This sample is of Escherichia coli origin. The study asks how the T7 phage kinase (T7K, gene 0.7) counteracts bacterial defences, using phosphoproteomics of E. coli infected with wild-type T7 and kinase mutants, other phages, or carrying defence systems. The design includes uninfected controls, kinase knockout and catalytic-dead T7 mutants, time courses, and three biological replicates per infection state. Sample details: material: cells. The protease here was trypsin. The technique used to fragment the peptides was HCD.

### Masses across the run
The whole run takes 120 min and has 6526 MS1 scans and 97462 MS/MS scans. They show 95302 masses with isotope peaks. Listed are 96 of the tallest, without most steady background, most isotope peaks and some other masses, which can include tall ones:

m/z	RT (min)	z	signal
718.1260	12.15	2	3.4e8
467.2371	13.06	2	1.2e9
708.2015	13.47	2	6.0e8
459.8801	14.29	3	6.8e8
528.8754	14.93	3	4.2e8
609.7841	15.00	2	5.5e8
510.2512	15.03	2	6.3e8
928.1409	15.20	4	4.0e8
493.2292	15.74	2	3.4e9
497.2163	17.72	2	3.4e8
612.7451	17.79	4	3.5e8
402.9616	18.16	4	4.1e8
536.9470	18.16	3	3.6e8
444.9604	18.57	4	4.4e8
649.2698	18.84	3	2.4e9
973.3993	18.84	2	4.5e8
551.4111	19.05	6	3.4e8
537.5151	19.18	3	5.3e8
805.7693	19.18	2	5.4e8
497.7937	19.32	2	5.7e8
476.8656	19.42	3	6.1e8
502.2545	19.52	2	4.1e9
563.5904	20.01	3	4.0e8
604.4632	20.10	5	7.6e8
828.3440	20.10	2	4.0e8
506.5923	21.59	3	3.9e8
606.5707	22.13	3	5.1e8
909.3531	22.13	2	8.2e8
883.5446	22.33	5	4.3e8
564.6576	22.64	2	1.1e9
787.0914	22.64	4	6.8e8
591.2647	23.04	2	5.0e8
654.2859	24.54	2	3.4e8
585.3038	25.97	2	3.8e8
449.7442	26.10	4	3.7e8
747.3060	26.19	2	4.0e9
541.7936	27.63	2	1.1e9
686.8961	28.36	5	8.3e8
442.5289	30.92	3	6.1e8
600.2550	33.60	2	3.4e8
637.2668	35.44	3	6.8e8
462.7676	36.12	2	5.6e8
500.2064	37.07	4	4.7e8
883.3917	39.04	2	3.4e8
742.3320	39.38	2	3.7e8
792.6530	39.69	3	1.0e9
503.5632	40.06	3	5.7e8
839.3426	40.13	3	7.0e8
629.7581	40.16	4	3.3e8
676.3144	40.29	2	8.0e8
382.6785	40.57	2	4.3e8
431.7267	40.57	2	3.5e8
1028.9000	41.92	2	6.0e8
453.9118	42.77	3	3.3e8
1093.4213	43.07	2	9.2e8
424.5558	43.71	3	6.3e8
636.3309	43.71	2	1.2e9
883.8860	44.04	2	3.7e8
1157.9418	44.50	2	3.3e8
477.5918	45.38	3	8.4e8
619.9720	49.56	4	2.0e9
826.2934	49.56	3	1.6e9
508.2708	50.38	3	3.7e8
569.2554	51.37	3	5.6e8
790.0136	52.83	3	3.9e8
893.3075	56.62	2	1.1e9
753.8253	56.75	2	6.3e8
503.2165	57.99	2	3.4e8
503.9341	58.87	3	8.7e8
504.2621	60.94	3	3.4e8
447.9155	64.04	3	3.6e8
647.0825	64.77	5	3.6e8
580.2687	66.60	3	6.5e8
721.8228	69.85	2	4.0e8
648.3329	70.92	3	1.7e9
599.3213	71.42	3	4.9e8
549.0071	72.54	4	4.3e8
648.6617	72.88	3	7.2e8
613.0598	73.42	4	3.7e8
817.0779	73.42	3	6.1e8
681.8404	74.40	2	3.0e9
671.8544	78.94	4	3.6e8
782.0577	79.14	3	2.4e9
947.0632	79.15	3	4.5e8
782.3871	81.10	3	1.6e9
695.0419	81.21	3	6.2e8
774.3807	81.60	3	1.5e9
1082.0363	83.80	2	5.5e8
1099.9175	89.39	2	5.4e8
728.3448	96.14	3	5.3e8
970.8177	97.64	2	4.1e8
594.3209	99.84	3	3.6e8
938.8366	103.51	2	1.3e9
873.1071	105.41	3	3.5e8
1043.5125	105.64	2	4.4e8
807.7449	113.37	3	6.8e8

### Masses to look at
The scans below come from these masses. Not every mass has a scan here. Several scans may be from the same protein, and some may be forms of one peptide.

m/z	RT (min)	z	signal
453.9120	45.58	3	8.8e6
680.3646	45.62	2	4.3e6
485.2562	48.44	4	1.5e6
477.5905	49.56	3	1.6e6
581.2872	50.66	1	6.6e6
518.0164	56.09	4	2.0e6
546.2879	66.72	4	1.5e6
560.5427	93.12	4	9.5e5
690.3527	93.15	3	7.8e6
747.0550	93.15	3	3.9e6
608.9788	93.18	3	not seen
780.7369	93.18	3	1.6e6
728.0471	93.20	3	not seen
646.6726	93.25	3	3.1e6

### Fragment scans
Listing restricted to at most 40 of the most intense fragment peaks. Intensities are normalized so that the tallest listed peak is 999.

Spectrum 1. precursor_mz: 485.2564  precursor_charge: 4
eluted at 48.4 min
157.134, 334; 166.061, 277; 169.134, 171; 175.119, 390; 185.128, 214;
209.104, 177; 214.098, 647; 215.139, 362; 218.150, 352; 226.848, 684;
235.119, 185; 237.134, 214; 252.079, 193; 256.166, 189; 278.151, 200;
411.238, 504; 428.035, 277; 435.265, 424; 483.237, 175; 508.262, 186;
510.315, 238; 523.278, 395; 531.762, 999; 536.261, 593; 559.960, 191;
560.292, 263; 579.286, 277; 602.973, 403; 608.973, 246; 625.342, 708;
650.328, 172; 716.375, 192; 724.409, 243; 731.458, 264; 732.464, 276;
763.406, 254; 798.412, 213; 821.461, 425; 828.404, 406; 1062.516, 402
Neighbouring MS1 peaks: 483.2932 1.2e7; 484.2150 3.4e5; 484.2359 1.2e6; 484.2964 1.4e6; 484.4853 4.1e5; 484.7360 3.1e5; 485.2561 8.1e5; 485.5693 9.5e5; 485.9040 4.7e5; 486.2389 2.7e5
Matches:
  LEQHAIAIPHC[Carbamidomethyl]EAIHAK	99%
From: PTS system galactitol-specific EIIA component (gatA, P69814)
Peak assignments:
157.134, 334 = unknown; 166.061, 277 = unknown; 169.134, 171 = unknown; 175.119, 390 = unknown; 185.128, 214 = unknown;
209.104, 177 = unknown; 214.098, 647 = unknown; 215.139, 362 = a2; 218.150, 352 = y2; 226.848, 684 = unknown;
235.119, 185 = unknown; 237.134, 214 = unknown; 252.079, 193 = unknown; 256.166, 189 = int(AIA); 278.151, 200 = unknown;
411.238, 504 = unknown; 428.035, 277 = unknown; 435.265, 424 = unknown; 483.237, 175 = y8++; 508.262, 186 = unknown;
510.315, 238 = unknown; 523.278, 395 = y14+++; 531.762, 999 = y9++; 536.261, 593 = unknown; 559.960, 191 = unknown;
560.292, 263 = unknown; 579.286, 277 = b5; 602.973, 403 = unknown; 608.973, 246 = y16+++; 625.342, 708 = unknown;
650.328, 172 = unknown; 716.375, 192 = unknown; 724.409, 243 = unknown; 731.458, 264 = unknown; 732.464, 276 = unknown;
763.406, 254 = b7; 798.412, 213 = unknown; 821.461, 425 = unknown; 828.404, 406 = y7; 1062.516, 402 = y9

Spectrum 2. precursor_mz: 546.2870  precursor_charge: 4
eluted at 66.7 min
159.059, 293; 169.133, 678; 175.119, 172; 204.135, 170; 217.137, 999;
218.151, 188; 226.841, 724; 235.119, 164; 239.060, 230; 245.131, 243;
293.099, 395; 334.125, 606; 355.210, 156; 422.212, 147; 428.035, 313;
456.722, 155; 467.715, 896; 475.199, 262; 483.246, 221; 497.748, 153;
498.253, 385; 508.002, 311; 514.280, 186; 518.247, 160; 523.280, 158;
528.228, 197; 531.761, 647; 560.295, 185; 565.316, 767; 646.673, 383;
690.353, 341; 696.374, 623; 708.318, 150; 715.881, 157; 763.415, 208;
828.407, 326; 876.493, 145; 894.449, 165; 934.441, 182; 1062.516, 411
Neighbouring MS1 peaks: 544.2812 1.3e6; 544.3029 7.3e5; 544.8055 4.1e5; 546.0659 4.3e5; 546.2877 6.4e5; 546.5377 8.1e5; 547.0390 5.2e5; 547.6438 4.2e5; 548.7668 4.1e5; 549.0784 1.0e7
Against scan 1, this peptide measures about 244.12 Da heavier. The peaks in common include that scan's y2, y7, y9, y9++ and y14+++. Shifted by that mass, divided by the ion's charge: that scan's y16+++ to 690.353 (y18+++ here).
Matches:
  IMLEQHAIAIPHC[Carbamidomethyl]EAIHAK	90%
From: PTS system galactitol-specific EIIA component (gatA, P69814)
Peak assignments:
159.059, 293 = unknown; 169.133, 678 = unknown; 175.119, 172 = unknown; 204.135, 170 = unknown; 217.137, 999 = a2;
218.151, 188 = y2; 226.841, 724 = unknown; 235.119, 164 = unknown; 239.060, 230 = unknown; 245.131, 243 = b2;
293.099, 395 = unknown; 334.125, 606 = unknown; 355.210, 156 = y3; 422.212, 147 = unknown; 428.035, 313 = unknown;
456.722, 155 = unknown; 467.715, 896 = unknown; 475.199, 262 = unknown; 483.246, 221 = unknown; 497.748, 153 = unknown;
498.253, 385 = unknown; 508.002, 311 = unknown; 514.280, 186 = unknown; 518.247, 160 = unknown; 523.280, 158 = y14+++;
528.228, 197 = unknown; 531.761, 647 = y9++; 560.295, 185 = unknown; 565.316, 767 = unknown; 646.673, 383 = y17+++;
690.353, 341 = y18+++; 696.374, 623 = unknown; 708.318, 150 = int(PHC[Carbamidomethyl]EAI); 715.881, 157 = y13++; 763.415, 208 = unknown;
828.407, 326 = y7; 876.493, 145 = unknown; 894.449, 165 = unknown; 934.441, 182 = unknown; 1062.516, 411 = y9

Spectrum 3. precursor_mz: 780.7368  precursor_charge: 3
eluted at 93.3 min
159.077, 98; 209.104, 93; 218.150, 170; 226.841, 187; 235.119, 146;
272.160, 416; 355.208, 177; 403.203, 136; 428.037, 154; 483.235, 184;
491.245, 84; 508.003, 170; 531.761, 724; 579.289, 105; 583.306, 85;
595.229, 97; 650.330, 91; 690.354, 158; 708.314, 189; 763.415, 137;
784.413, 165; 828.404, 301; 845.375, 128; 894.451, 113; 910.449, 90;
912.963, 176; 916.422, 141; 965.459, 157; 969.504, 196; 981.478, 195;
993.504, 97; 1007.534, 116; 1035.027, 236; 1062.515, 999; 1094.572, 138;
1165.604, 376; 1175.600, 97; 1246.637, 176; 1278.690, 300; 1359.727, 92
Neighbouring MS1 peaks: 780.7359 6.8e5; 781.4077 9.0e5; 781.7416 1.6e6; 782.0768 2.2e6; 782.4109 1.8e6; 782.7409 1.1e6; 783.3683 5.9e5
Relative to scan 2, this peptide measures about 158.07 Da heavier. Shared peaks include scan 2's y2, y3, y7, y9, y9++ and y18+++. Moved by the same mass: scan 2's b2 to 403.203 (b4 here).
Matches:
  TGIMLEQHAIAIPHC[Carbamidomethyl]EAIHAK	99%
From: PTS system galactitol-specific EIIA component (gatA, P69814)
Peak assignments:
159.077, 98 = b2; 209.104, 93 = int(HA); 218.150, 170 = y2; 226.841, 187 = unknown; 235.119, 146 = int(PH);
272.160, 416 = b3; 355.208, 177 = y3; 403.203, 136 = b4; 428.037, 154 = unknown; 483.235, 184 = y8++;
491.245, 84 = b9++; 508.003, 170 = unknown; 531.761, 724 = y9++; 579.289, 105 = unknown; 583.306, 85 = b11++;
595.229, 97 = int(PHC[Carbamidomethyl]EA); 650.330, 91 = unknown; 690.354, 158 = y18+++; 708.314, 189 = int(PHC[Carbamidomethyl]EAI); 763.415, 137 = unknown;
784.413, 165 = y14++; 828.404, 301 = y7; 845.375, 128 = unknown; 894.451, 113 = unknown; 910.449, 90 = b8;
912.963, 176 = y16++; 916.422, 141 = unknown; 965.459, 157 = y8; 969.504, 196 = y17++; 981.478, 195 = b9;
993.504, 97 = b18++; 1007.534, 116 = unknown; 1035.027, 236 = y18++; 1062.515, 999 = y9; 1094.572, 138 = b10;
1165.604, 376 = b11; 1175.600, 97 = y10; 1246.637, 176 = y11; 1278.690, 300 = b12; 1359.727, 92 = y12

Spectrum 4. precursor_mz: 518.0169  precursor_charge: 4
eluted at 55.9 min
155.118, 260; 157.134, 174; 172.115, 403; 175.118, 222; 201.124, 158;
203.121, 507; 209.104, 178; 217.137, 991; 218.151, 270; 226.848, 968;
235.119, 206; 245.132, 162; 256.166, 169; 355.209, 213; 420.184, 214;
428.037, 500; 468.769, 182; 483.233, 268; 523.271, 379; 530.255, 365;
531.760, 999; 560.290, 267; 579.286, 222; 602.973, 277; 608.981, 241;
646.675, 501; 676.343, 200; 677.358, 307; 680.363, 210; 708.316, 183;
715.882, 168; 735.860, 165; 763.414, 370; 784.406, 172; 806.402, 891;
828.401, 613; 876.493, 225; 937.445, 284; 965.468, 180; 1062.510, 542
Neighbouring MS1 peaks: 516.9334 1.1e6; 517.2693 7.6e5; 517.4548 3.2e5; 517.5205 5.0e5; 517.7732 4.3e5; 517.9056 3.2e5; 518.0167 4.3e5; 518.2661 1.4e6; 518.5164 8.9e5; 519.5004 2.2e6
Against scan 2, this peptide measures about 113.08 Da lighter. Recurring here: scan 2's y2, y3, y7, y9, y9++, y13++, y14+++ and y17+++.
Matches:
  MLEQHAIAIPHC[Carbamidomethyl]EAIHAK	99%
From: PTS system galactitol-specific EIIA component (gatA, P69814)
Peak assignments:
155.118, 260 = unknown; 157.134, 174 = unknown; 172.115, 403 = unknown; 175.118, 222 = unknown; 201.124, 158 = y2-NH3;
203.121, 507 = unknown; 209.104, 178 = int(HA); 217.137, 991 = a2; 218.151, 270 = y2; 226.848, 968 = unknown;
235.119, 206 = int(PH); 245.132, 162 = b2; 256.166, 169 = int(AIA); 355.209, 213 = y3; 420.184, 214 = unknown;
428.037, 500 = unknown; 468.769, 182 = unknown; 483.233, 268 = y8++; 523.271, 379 = y14+++; 530.255, 365 = unknown;
531.760, 999 = y9++; 560.290, 267 = unknown; 579.286, 222 = y10-H2O++; 602.973, 277 = unknown; 608.981, 241 = y16+++;
646.675, 501 = y17+++; 676.343, 200 = unknown; 677.358, 307 = unknown; 680.363, 210 = y12++; 708.316, 183 = int(PHC[Carbamidomethyl]EAI);
715.882, 168 = y13++; 735.860, 165 = unknown; 763.414, 370 = unknown; 784.406, 172 = y14++; 806.402, 891 = b7-NH3;
828.401, 613 = y7; 876.493, 225 = unknown; 937.445, 284 = unknown; 965.468, 180 = y8; 1062.510, 542 = y9

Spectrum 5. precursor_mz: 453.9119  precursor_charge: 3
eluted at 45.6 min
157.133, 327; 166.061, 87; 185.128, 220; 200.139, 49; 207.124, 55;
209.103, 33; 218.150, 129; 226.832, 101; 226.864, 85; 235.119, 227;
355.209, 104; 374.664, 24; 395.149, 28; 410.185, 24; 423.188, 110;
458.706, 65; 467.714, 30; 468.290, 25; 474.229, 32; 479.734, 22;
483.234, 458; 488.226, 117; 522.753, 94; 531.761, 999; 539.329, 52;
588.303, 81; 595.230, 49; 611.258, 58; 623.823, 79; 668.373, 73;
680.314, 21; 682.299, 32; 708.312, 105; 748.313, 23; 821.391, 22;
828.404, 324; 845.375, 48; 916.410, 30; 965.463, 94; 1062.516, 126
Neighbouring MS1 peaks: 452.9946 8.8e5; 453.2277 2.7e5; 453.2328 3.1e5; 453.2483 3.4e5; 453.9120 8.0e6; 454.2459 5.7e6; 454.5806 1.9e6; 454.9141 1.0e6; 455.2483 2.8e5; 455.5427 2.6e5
Compared with scan 1, the neutral mass is about 578.28 Da lighter. The peaks in common include that scan's y2, y7, y8++, y9 and y9++. Moved by the same mass: scan 1's b7 to 185.128 (b2 here).
Matches:
  IAIPHC[Carbamidomethyl]EAIHAK	99%
From: PTS system galactitol-specific EIIA component (gatA, P69814)
Peak assignments:
157.133, 327 = a2; 166.061, 87 = unknown; 185.128, 220 = b2; 200.139, 49 = y2-H2O; 207.124, 55 = int(PH-CO);
209.103, 33 = int(HA); 218.150, 129 = y2; 226.832, 101 = unknown; 226.864, 85 = unknown; 235.119, 227 = int(PH);
355.209, 104 = y3; 374.664, 24 = unknown; 395.149, 28 = int(PHC[Carbamidomethyl]); 410.185, 24 = unknown; 423.188, 110 = unknown;
458.706, 65 = unknown; 467.714, 30 = unknown; 468.290, 25 = y4; 474.229, 32 = y8-H2O++; 479.734, 22 = unknown;
483.234, 458 = y8++; 488.226, 117 = unknown; 522.753, 94 = y9-H2O++; 531.761, 999 = y9++; 539.329, 52 = y5;
588.303, 81 = y10++; 595.230, 49 = int(PHC[Carbamidomethyl]EA); 611.258, 58 = unknown; 623.823, 79 = y11++; 668.373, 73 = y6;
680.314, 21 = unknown; 682.299, 32 = unknown; 708.312, 105 = int(PHC[Carbamidomethyl]EAI); 748.313, 23 = unknown; 821.391, 22 = b7;
828.404, 324 = y7; 845.375, 48 = unknown; 916.410, 30 = unknown; 965.463, 94 = y8; 1062.516, 126 = y9

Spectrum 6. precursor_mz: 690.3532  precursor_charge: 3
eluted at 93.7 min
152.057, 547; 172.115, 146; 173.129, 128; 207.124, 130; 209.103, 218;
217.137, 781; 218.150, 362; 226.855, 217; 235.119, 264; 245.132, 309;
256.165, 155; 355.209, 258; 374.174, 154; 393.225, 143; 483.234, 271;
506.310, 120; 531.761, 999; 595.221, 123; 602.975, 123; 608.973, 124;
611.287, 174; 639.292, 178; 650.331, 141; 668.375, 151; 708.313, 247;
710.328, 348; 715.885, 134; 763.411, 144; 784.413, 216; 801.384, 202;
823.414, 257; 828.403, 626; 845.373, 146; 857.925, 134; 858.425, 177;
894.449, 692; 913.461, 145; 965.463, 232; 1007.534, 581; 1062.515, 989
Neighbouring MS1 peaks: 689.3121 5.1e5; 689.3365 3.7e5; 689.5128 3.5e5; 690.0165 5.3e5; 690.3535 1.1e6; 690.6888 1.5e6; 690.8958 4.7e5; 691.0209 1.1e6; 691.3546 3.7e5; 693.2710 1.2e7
The same neutral mass as scan 4, at another charge, but 38 min later. Recurring here: that scan's y3, y7, y8, y8++, y9, y9++, y13++ and y14++.
Matches:
  MLEQHAIAIPHC[Carbamidomethyl]EAIHAK	99%
From: PTS system galactitol-specific EIIA component (gatA, P69814)
Peak assignments:
152.057, 547 = unknown; 172.115, 146 = unknown; 173.129, 128 = unknown; 207.124, 130 = int(PH-CO); 209.103, 218 = int(HA);
217.137, 781 = a2; 218.150, 362 = y2; 226.855, 217 = unknown; 235.119, 264 = int(PH); 245.132, 309 = b2;
256.165, 155 = int(AIA); 355.209, 258 = y3; 374.174, 154 = b3; 393.225, 143 = int(HAIA); 483.234, 271 = y8++;
506.310, 120 = unknown; 531.761, 999 = y9++; 595.221, 123 = unknown; 602.975, 123 = unknown; 608.973, 124 = unknown;
611.287, 174 = unknown; 639.292, 178 = b5; 650.331, 141 = unknown; 668.375, 151 = y6; 708.313, 247 = int(PHC[Carbamidomethyl]EAI);
710.328, 348 = b6; 715.885, 134 = y13++; 763.411, 144 = unknown; 784.413, 216 = y14++; 801.384, 202 = b14++;
823.414, 257 = b7; 828.403, 626 = y7; 845.373, 146 = unknown; 857.925, 134 = b15++; 858.425, 177 = b15++ iso1;
894.449, 692 = b8; 913.461, 145 = unknown; 965.463, 232 = y8; 1007.534, 581 = b9; 1062.515, 989 = y9

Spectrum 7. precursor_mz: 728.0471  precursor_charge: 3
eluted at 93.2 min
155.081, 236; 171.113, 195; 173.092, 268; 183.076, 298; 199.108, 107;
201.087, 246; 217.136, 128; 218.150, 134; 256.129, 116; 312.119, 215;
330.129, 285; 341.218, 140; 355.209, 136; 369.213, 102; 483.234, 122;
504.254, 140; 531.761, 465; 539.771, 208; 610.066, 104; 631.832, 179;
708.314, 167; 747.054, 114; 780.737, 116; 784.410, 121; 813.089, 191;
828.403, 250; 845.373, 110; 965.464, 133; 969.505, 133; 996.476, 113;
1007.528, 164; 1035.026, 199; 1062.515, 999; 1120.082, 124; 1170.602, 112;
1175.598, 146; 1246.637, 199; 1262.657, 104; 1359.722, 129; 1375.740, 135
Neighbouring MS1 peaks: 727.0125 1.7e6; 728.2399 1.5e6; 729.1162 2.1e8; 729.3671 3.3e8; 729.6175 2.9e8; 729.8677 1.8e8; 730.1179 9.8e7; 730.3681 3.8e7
Same neutral mass as scan 2, at another charge, but 27 min later. The peaks in common include scan 2's y2, y3, y7, y9 and y9++.
Matches:
  IMLEQHAIAIPHC[Carbamidomethyl]EAIHAK	99%
From: PTS system galactitol-specific EIIA component (gatA, P69814)
Peak assignments:
155.081, 236 = unknown; 171.113, 195 = unknown; 173.092, 268 = int(EA-CO); 183.076, 298 = int(EA-H2O); 199.108, 107 = unknown;
201.087, 246 = int(EA); 217.136, 128 = a2; 218.150, 134 = y2; 256.129, 116 = unknown; 312.119, 215 = unknown;
330.129, 285 = unknown; 341.218, 140 = unknown; 355.209, 136 = y3; 369.213, 102 = unknown; 483.234, 122 = y8++;
504.254, 140 = unknown; 531.761, 465 = y9++; 539.771, 208 = unknown; 610.066, 104 = unknown; 631.832, 179 = unknown;
708.314, 167 = int(PHC[Carbamidomethyl]EAI); 747.054, 114 = unknown; 780.737, 116 = unknown; 784.410, 121 = y14++; 813.089, 191 = unknown;
828.403, 250 = y7; 845.373, 110 = unknown; 965.464, 133 = y8; 969.505, 133 = y17++; 996.476, 113 = unknown;
1007.528, 164 = b9; 1035.026, 199 = y18++; 1062.515, 999 = y9; 1120.082, 124 = unknown; 1170.602, 112 = unknown;
1175.598, 146 = y10; 1246.637, 199 = y11; 1262.657, 104 = unknown; 1359.722, 129 = y12; 1375.740, 135 = unknown

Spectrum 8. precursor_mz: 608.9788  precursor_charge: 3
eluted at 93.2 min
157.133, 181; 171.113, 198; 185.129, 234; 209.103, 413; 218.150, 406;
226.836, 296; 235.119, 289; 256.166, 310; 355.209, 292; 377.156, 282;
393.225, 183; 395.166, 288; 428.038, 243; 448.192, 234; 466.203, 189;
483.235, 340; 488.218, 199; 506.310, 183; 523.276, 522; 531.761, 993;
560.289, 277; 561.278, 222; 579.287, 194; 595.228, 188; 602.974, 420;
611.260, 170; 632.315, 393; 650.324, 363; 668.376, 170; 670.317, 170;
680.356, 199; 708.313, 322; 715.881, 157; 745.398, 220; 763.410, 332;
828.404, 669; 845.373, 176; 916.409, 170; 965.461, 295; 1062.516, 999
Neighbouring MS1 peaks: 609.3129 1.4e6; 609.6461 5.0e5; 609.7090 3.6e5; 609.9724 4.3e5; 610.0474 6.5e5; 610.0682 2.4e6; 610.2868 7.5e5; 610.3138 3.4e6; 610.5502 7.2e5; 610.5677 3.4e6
Against scan 1, the neutral mass is about 113.08 Da lighter. Recurring here: that scan's y2, y7, y8++, y9, y9++ and y14+++. Shifted by that mass: that scan's b5 to 466.203 (b4 here), b7 to 650.324 (b6 here).
Matches:
  EQHAIAIPHC[Carbamidomethyl]EAIHAK	99%
From: PTS system galactitol-specific EIIA component (gatA, P69814)
Peak assignments:
157.133, 181 = int(AI-CO); 171.113, 198 = unknown; 185.129, 234 = int(AI); 209.103, 413 = int(HA); 218.150, 406 = y2;
226.836, 296 = unknown; 235.119, 289 = int(PH); 256.166, 310 = int(AIA); 355.209, 292 = y3; 377.156, 282 = b3-H2O;
393.225, 183 = int(HAIA); 395.166, 288 = b3; 428.038, 243 = unknown; 448.192, 234 = b4-H2O; 466.203, 189 = b4;
483.235, 340 = y8++; 488.218, 199 = unknown; 506.310, 183 = unknown; 523.276, 522 = y14+++; 531.761, 993 = y9++;
560.289, 277 = unknown; 561.278, 222 = b5-H2O; 579.287, 194 = b5; 595.228, 188 = int(PHC[Carbamidomethyl]EA); 602.974, 420 = prec-H2O+++;
611.260, 170 = unknown; 632.315, 393 = b6-H2O; 650.324, 363 = b6; 668.376, 170 = y6; 670.317, 170 = b12-H2O++;
680.356, 199 = y12++; 708.313, 322 = int(PHC[Carbamidomethyl]EAI); 715.881, 157 = y13++; 745.398, 220 = b7-H2O; 763.410, 332 = b7;
828.404, 669 = y7; 845.373, 176 = unknown; 916.409, 170 = unknown; 965.461, 295 = y8; 1062.516, 999 = y9

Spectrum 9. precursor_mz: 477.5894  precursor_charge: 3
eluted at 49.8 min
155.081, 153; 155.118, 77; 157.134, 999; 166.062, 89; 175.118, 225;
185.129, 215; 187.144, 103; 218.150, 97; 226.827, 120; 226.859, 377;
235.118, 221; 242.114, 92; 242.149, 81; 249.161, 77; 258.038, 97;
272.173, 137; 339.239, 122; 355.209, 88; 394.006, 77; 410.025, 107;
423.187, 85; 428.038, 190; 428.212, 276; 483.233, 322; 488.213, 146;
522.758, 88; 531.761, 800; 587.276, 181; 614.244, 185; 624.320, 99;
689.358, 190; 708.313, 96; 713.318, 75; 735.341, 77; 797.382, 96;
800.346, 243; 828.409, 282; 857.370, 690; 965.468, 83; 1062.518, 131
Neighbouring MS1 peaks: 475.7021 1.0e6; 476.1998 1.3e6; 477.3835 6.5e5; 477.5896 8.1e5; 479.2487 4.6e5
Against scan 5, the neutral mass is about 71.03 Da heavier. Recurring here: that scan's y2, y3, y7, y8, y8++, y9 and y9++.
Matches:
  AIAIPHC[Carbamidomethyl]EAIHAK	99%
From: PTS system galactitol-specific EIIA component (gatA, P69814)
Peak assignments:
155.081, 153 = unknown; 155.118, 77 = unknown; 157.134, 999 = a2; 166.062, 89 = unknown; 175.118, 225 = unknown;
185.129, 215 = b2; 187.144, 103 = unknown; 218.150, 97 = y2; 226.827, 120 = unknown; 226.859, 377 = unknown;
235.118, 221 = unknown; 242.114, 92 = unknown; 242.149, 81 = unknown; 249.161, 77 = unknown; 258.038, 97 = unknown;
272.173, 137 = unknown; 339.239, 122 = unknown; 355.209, 88 = y3; 394.006, 77 = unknown; 410.025, 107 = unknown;
423.187, 85 = unknown; 428.038, 190 = unknown; 428.212, 276 = unknown; 483.233, 322 = y8++; 488.213, 146 = unknown;
522.758, 88 = y9-H2O++; 531.761, 800 = y9++; 587.276, 181 = unknown; 614.244, 185 = unknown; 624.320, 99 = unknown;
689.358, 190 = unknown; 708.313, 96 = int(PHC[Carbamidomethyl]EAI); 713.318, 75 = unknown; 735.341, 77 = unknown; 797.382, 96 = unknown;
800.346, 243 = unknown; 828.409, 282 = y7; 857.370, 690 = unknown; 965.468, 83 = y8; 1062.518, 131 = y9

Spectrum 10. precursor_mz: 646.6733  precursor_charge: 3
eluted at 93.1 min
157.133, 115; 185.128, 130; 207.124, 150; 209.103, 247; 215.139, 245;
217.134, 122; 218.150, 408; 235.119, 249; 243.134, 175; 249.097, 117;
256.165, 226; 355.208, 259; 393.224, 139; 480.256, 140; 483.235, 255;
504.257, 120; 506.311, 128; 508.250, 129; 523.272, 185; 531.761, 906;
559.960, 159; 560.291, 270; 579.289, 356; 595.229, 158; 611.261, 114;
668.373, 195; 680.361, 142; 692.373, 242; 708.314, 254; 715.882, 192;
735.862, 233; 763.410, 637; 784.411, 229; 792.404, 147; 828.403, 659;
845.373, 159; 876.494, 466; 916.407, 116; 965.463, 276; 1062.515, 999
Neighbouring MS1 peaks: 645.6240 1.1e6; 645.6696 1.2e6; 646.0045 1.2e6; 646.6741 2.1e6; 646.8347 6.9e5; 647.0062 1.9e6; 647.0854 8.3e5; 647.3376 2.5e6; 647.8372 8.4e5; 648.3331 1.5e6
The same neutral mass as scan 1, at another charge, but 45 min later. Shared peaks include scan 1's b5, b7, y2, y7, y8++, y9 and y9++.
Matches:
  LEQHAIAIPHC[Carbamidomethyl]EAIHAK	99%
From: PTS system galactitol-specific EIIA component (gatA, P69814)
Peak assignments:
157.133, 115 = int(AI-CO); 185.128, 130 = int(AI); 207.124, 150 = int(PH-CO); 209.103, 247 = int(HA); 215.139, 245 = a2;
217.134, 122 = unknown; 218.150, 408 = y2; 235.119, 249 = int(PH); 243.134, 175 = b2; 249.097, 117 = unknown;
256.165, 226 = int(AIA); 355.208, 259 = y3; 393.224, 139 = int(HAIA); 480.256, 140 = a4; 483.235, 255 = y8++;
504.257, 120 = unknown; 506.311, 128 = unknown; 508.250, 129 = b4; 523.272, 185 = unknown; 531.761, 906 = y9++;
559.960, 159 = unknown; 560.291, 270 = unknown; 579.289, 356 = b5; 595.229, 158 = int(PHC[Carbamidomethyl]EA); 611.261, 114 = unknown;
668.373, 195 = y6; 680.361, 142 = y12++; 692.373, 242 = b6; 708.314, 254 = int(PHC[Carbamidomethyl]EAI); 715.882, 192 = y13++;
735.862, 233 = b13++; 763.410, 637 = b7; 784.411, 229 = y14++; 792.404, 147 = b14++; 828.403, 659 = y7;
845.373, 159 = unknown; 876.494, 466 = b8; 916.407, 116 = unknown; 965.463, 276 = y8; 1062.515, 999 = y9

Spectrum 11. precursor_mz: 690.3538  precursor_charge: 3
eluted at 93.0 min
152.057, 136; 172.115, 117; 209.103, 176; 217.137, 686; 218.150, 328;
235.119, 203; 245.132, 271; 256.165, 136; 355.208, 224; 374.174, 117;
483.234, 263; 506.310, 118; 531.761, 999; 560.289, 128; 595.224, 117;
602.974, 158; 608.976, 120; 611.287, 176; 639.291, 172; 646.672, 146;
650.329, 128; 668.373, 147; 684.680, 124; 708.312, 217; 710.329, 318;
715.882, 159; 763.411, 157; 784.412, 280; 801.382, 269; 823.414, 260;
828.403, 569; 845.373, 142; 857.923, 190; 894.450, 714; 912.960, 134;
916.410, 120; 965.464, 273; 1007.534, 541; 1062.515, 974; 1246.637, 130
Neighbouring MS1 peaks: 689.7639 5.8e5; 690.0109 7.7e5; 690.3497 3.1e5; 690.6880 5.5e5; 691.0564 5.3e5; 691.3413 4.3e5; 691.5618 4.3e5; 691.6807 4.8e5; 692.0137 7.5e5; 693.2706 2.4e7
Same neutral mass as scan 4, at another charge, but 37 min later. Shared peaks include scan 4's y8, y8++, y9, y9++, y13++, y14++, y16+++ and y17+++.
Matches:
  MLEQHAIAIPHC[Carbamidomethyl]EAIHAK	99%
From: PTS system galactitol-specific EIIA component (gatA, P69814)
Peak assignments:
152.057, 136 = unknown; 172.115, 117 = unknown; 209.103, 176 = int(HA); 217.137, 686 = a2; 218.150, 328 = y2;
235.119, 203 = int(PH); 245.132, 271 = b2; 256.165, 136 = int(AIA); 355.208, 224 = y3; 374.174, 117 = b3;
483.234, 263 = y8++; 506.310, 118 = unknown; 531.761, 999 = y9++; 560.289, 128 = unknown; 595.224, 117 = unknown;
602.974, 158 = unknown; 608.976, 120 = y16+++; 611.287, 176 = unknown; 639.291, 172 = b5; 646.672, 146 = y17+++;
650.329, 128 = unknown; 668.373, 147 = y6; 684.680, 124 = prec-NH3+++; 708.312, 217 = int(PHC[Carbamidomethyl]EAI); 710.329, 318 = b6;
715.882, 159 = y13++; 763.411, 157 = unknown; 784.412, 280 = y14++; 801.382, 269 = b14++; 823.414, 260 = b7;
828.403, 569 = y7; 845.373, 142 = unknown; 857.923, 190 = b15++; 894.450, 714 = b8; 912.960, 134 = y16++;
916.410, 120 = unknown; 965.464, 273 = y8; 1007.534, 541 = b9; 1062.515, 974 = y9; 1246.637, 130 = y11

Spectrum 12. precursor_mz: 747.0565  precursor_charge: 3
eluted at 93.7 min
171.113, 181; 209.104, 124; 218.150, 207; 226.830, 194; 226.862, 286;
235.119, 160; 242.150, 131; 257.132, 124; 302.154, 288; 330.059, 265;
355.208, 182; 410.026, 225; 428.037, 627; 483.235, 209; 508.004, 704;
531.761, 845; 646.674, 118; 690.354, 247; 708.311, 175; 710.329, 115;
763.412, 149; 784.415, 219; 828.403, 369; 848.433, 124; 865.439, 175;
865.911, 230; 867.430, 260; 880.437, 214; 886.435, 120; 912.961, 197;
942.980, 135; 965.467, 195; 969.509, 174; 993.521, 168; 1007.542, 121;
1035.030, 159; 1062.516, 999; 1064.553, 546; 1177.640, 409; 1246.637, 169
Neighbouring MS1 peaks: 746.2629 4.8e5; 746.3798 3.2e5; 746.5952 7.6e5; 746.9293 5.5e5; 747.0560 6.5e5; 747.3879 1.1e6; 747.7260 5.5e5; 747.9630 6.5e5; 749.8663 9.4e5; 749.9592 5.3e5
Relative to scan 7, the neutral mass is about 57.03 Da heavier. Recurring here: that scan's y8, y8++, y9, y9++, y11, y14++, y17++ and y18++. Moved by the same mass: scan 7's b9 to 1064.553 (b10 here).
Matches:
  GIMLEQHAIAIPHC[Carbamidomethyl]EAIHAK	99%
From: PTS system galactitol-specific EIIA component (gatA, P69814)
Peak assignments:
171.113, 181 = b2; 209.104, 124 = int(HA); 218.150, 207 = y2; 226.830, 194 = unknown; 226.862, 286 = unknown;
235.119, 160 = int(PH); 242.150, 131 = unknown; 257.132, 124 = unknown; 302.154, 288 = b3; 330.059, 265 = unknown;
355.208, 182 = y3; 410.026, 225 = unknown; 428.037, 627 = unknown; 483.235, 209 = y8++; 508.004, 704 = unknown;
531.761, 845 = y9++; 646.674, 118 = y17+++; 690.354, 247 = y18+++; 708.311, 175 = int(PHC[Carbamidomethyl]EAI); 710.329, 115 = unknown;
763.412, 149 = unknown; 784.415, 219 = y14++; 828.403, 369 = y7; 848.433, 124 = y15++; 865.439, 175 = unknown;
865.911, 230 = unknown; 867.430, 260 = unknown; 880.437, 214 = b8; 886.435, 120 = b16++; 912.961, 197 = y16++;
942.980, 135 = b17++; 965.467, 195 = y8; 969.509, 174 = y17++; 993.521, 168 = b9; 1007.542, 121 = unknown;
1035.030, 159 = y18++; 1062.516, 999 = y9; 1064.553, 546 = b10; 1177.640, 409 = b11; 1246.637, 169 = y11

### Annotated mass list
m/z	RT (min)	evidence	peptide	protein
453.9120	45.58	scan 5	IAIPHC[Carbamidomethyl]EAIHAK	gatA
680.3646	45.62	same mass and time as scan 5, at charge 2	IAIPHC[Carbamidomethyl]EAIHAK	gatA
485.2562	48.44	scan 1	LEQHAIAIPHC[Carbamidomethyl]EAIHAK	gatA
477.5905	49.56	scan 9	AIAIPHC[Carbamidomethyl]EAIHAK	gatA
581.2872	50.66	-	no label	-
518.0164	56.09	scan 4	MLEQHAIAIPHC[Carbamidomethyl]EAIHAK	gatA
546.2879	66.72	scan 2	IMLEQHAIAIPHC[Carbamidomethyl]EAIHAK	gatA
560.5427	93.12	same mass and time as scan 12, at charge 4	GIMLEQHAIAIPHC[Carbamidomethyl]EAIHAK	gatA
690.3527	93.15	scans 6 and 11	MLEQHAIAIPHC[Carbamidomethyl]EAIHAK	gatA
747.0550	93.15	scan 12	GIMLEQHAIAIPHC[Carbamidomethyl]EAIHAK	gatA
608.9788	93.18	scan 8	EQHAIAIPHC[Carbamidomethyl]EAIHAK	gatA
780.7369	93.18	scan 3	TGIMLEQHAIAIPHC[Carbamidomethyl]EAIHAK	gatA
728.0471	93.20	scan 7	IMLEQHAIAIPHC[Carbamidomethyl]EAIHAK	gatA
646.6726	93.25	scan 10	LEQHAIAIPHC[Carbamidomethyl]EAIHAK	gatA

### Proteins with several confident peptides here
- Scans 1, 2, 3, 4, 5, 6, 7, 8, 9, 10, 11 and 12: 8 peptides of PTS system galactitol-specific EIIA component (gatA, P69814). These scans cover residues 49-69 of its 150 residues.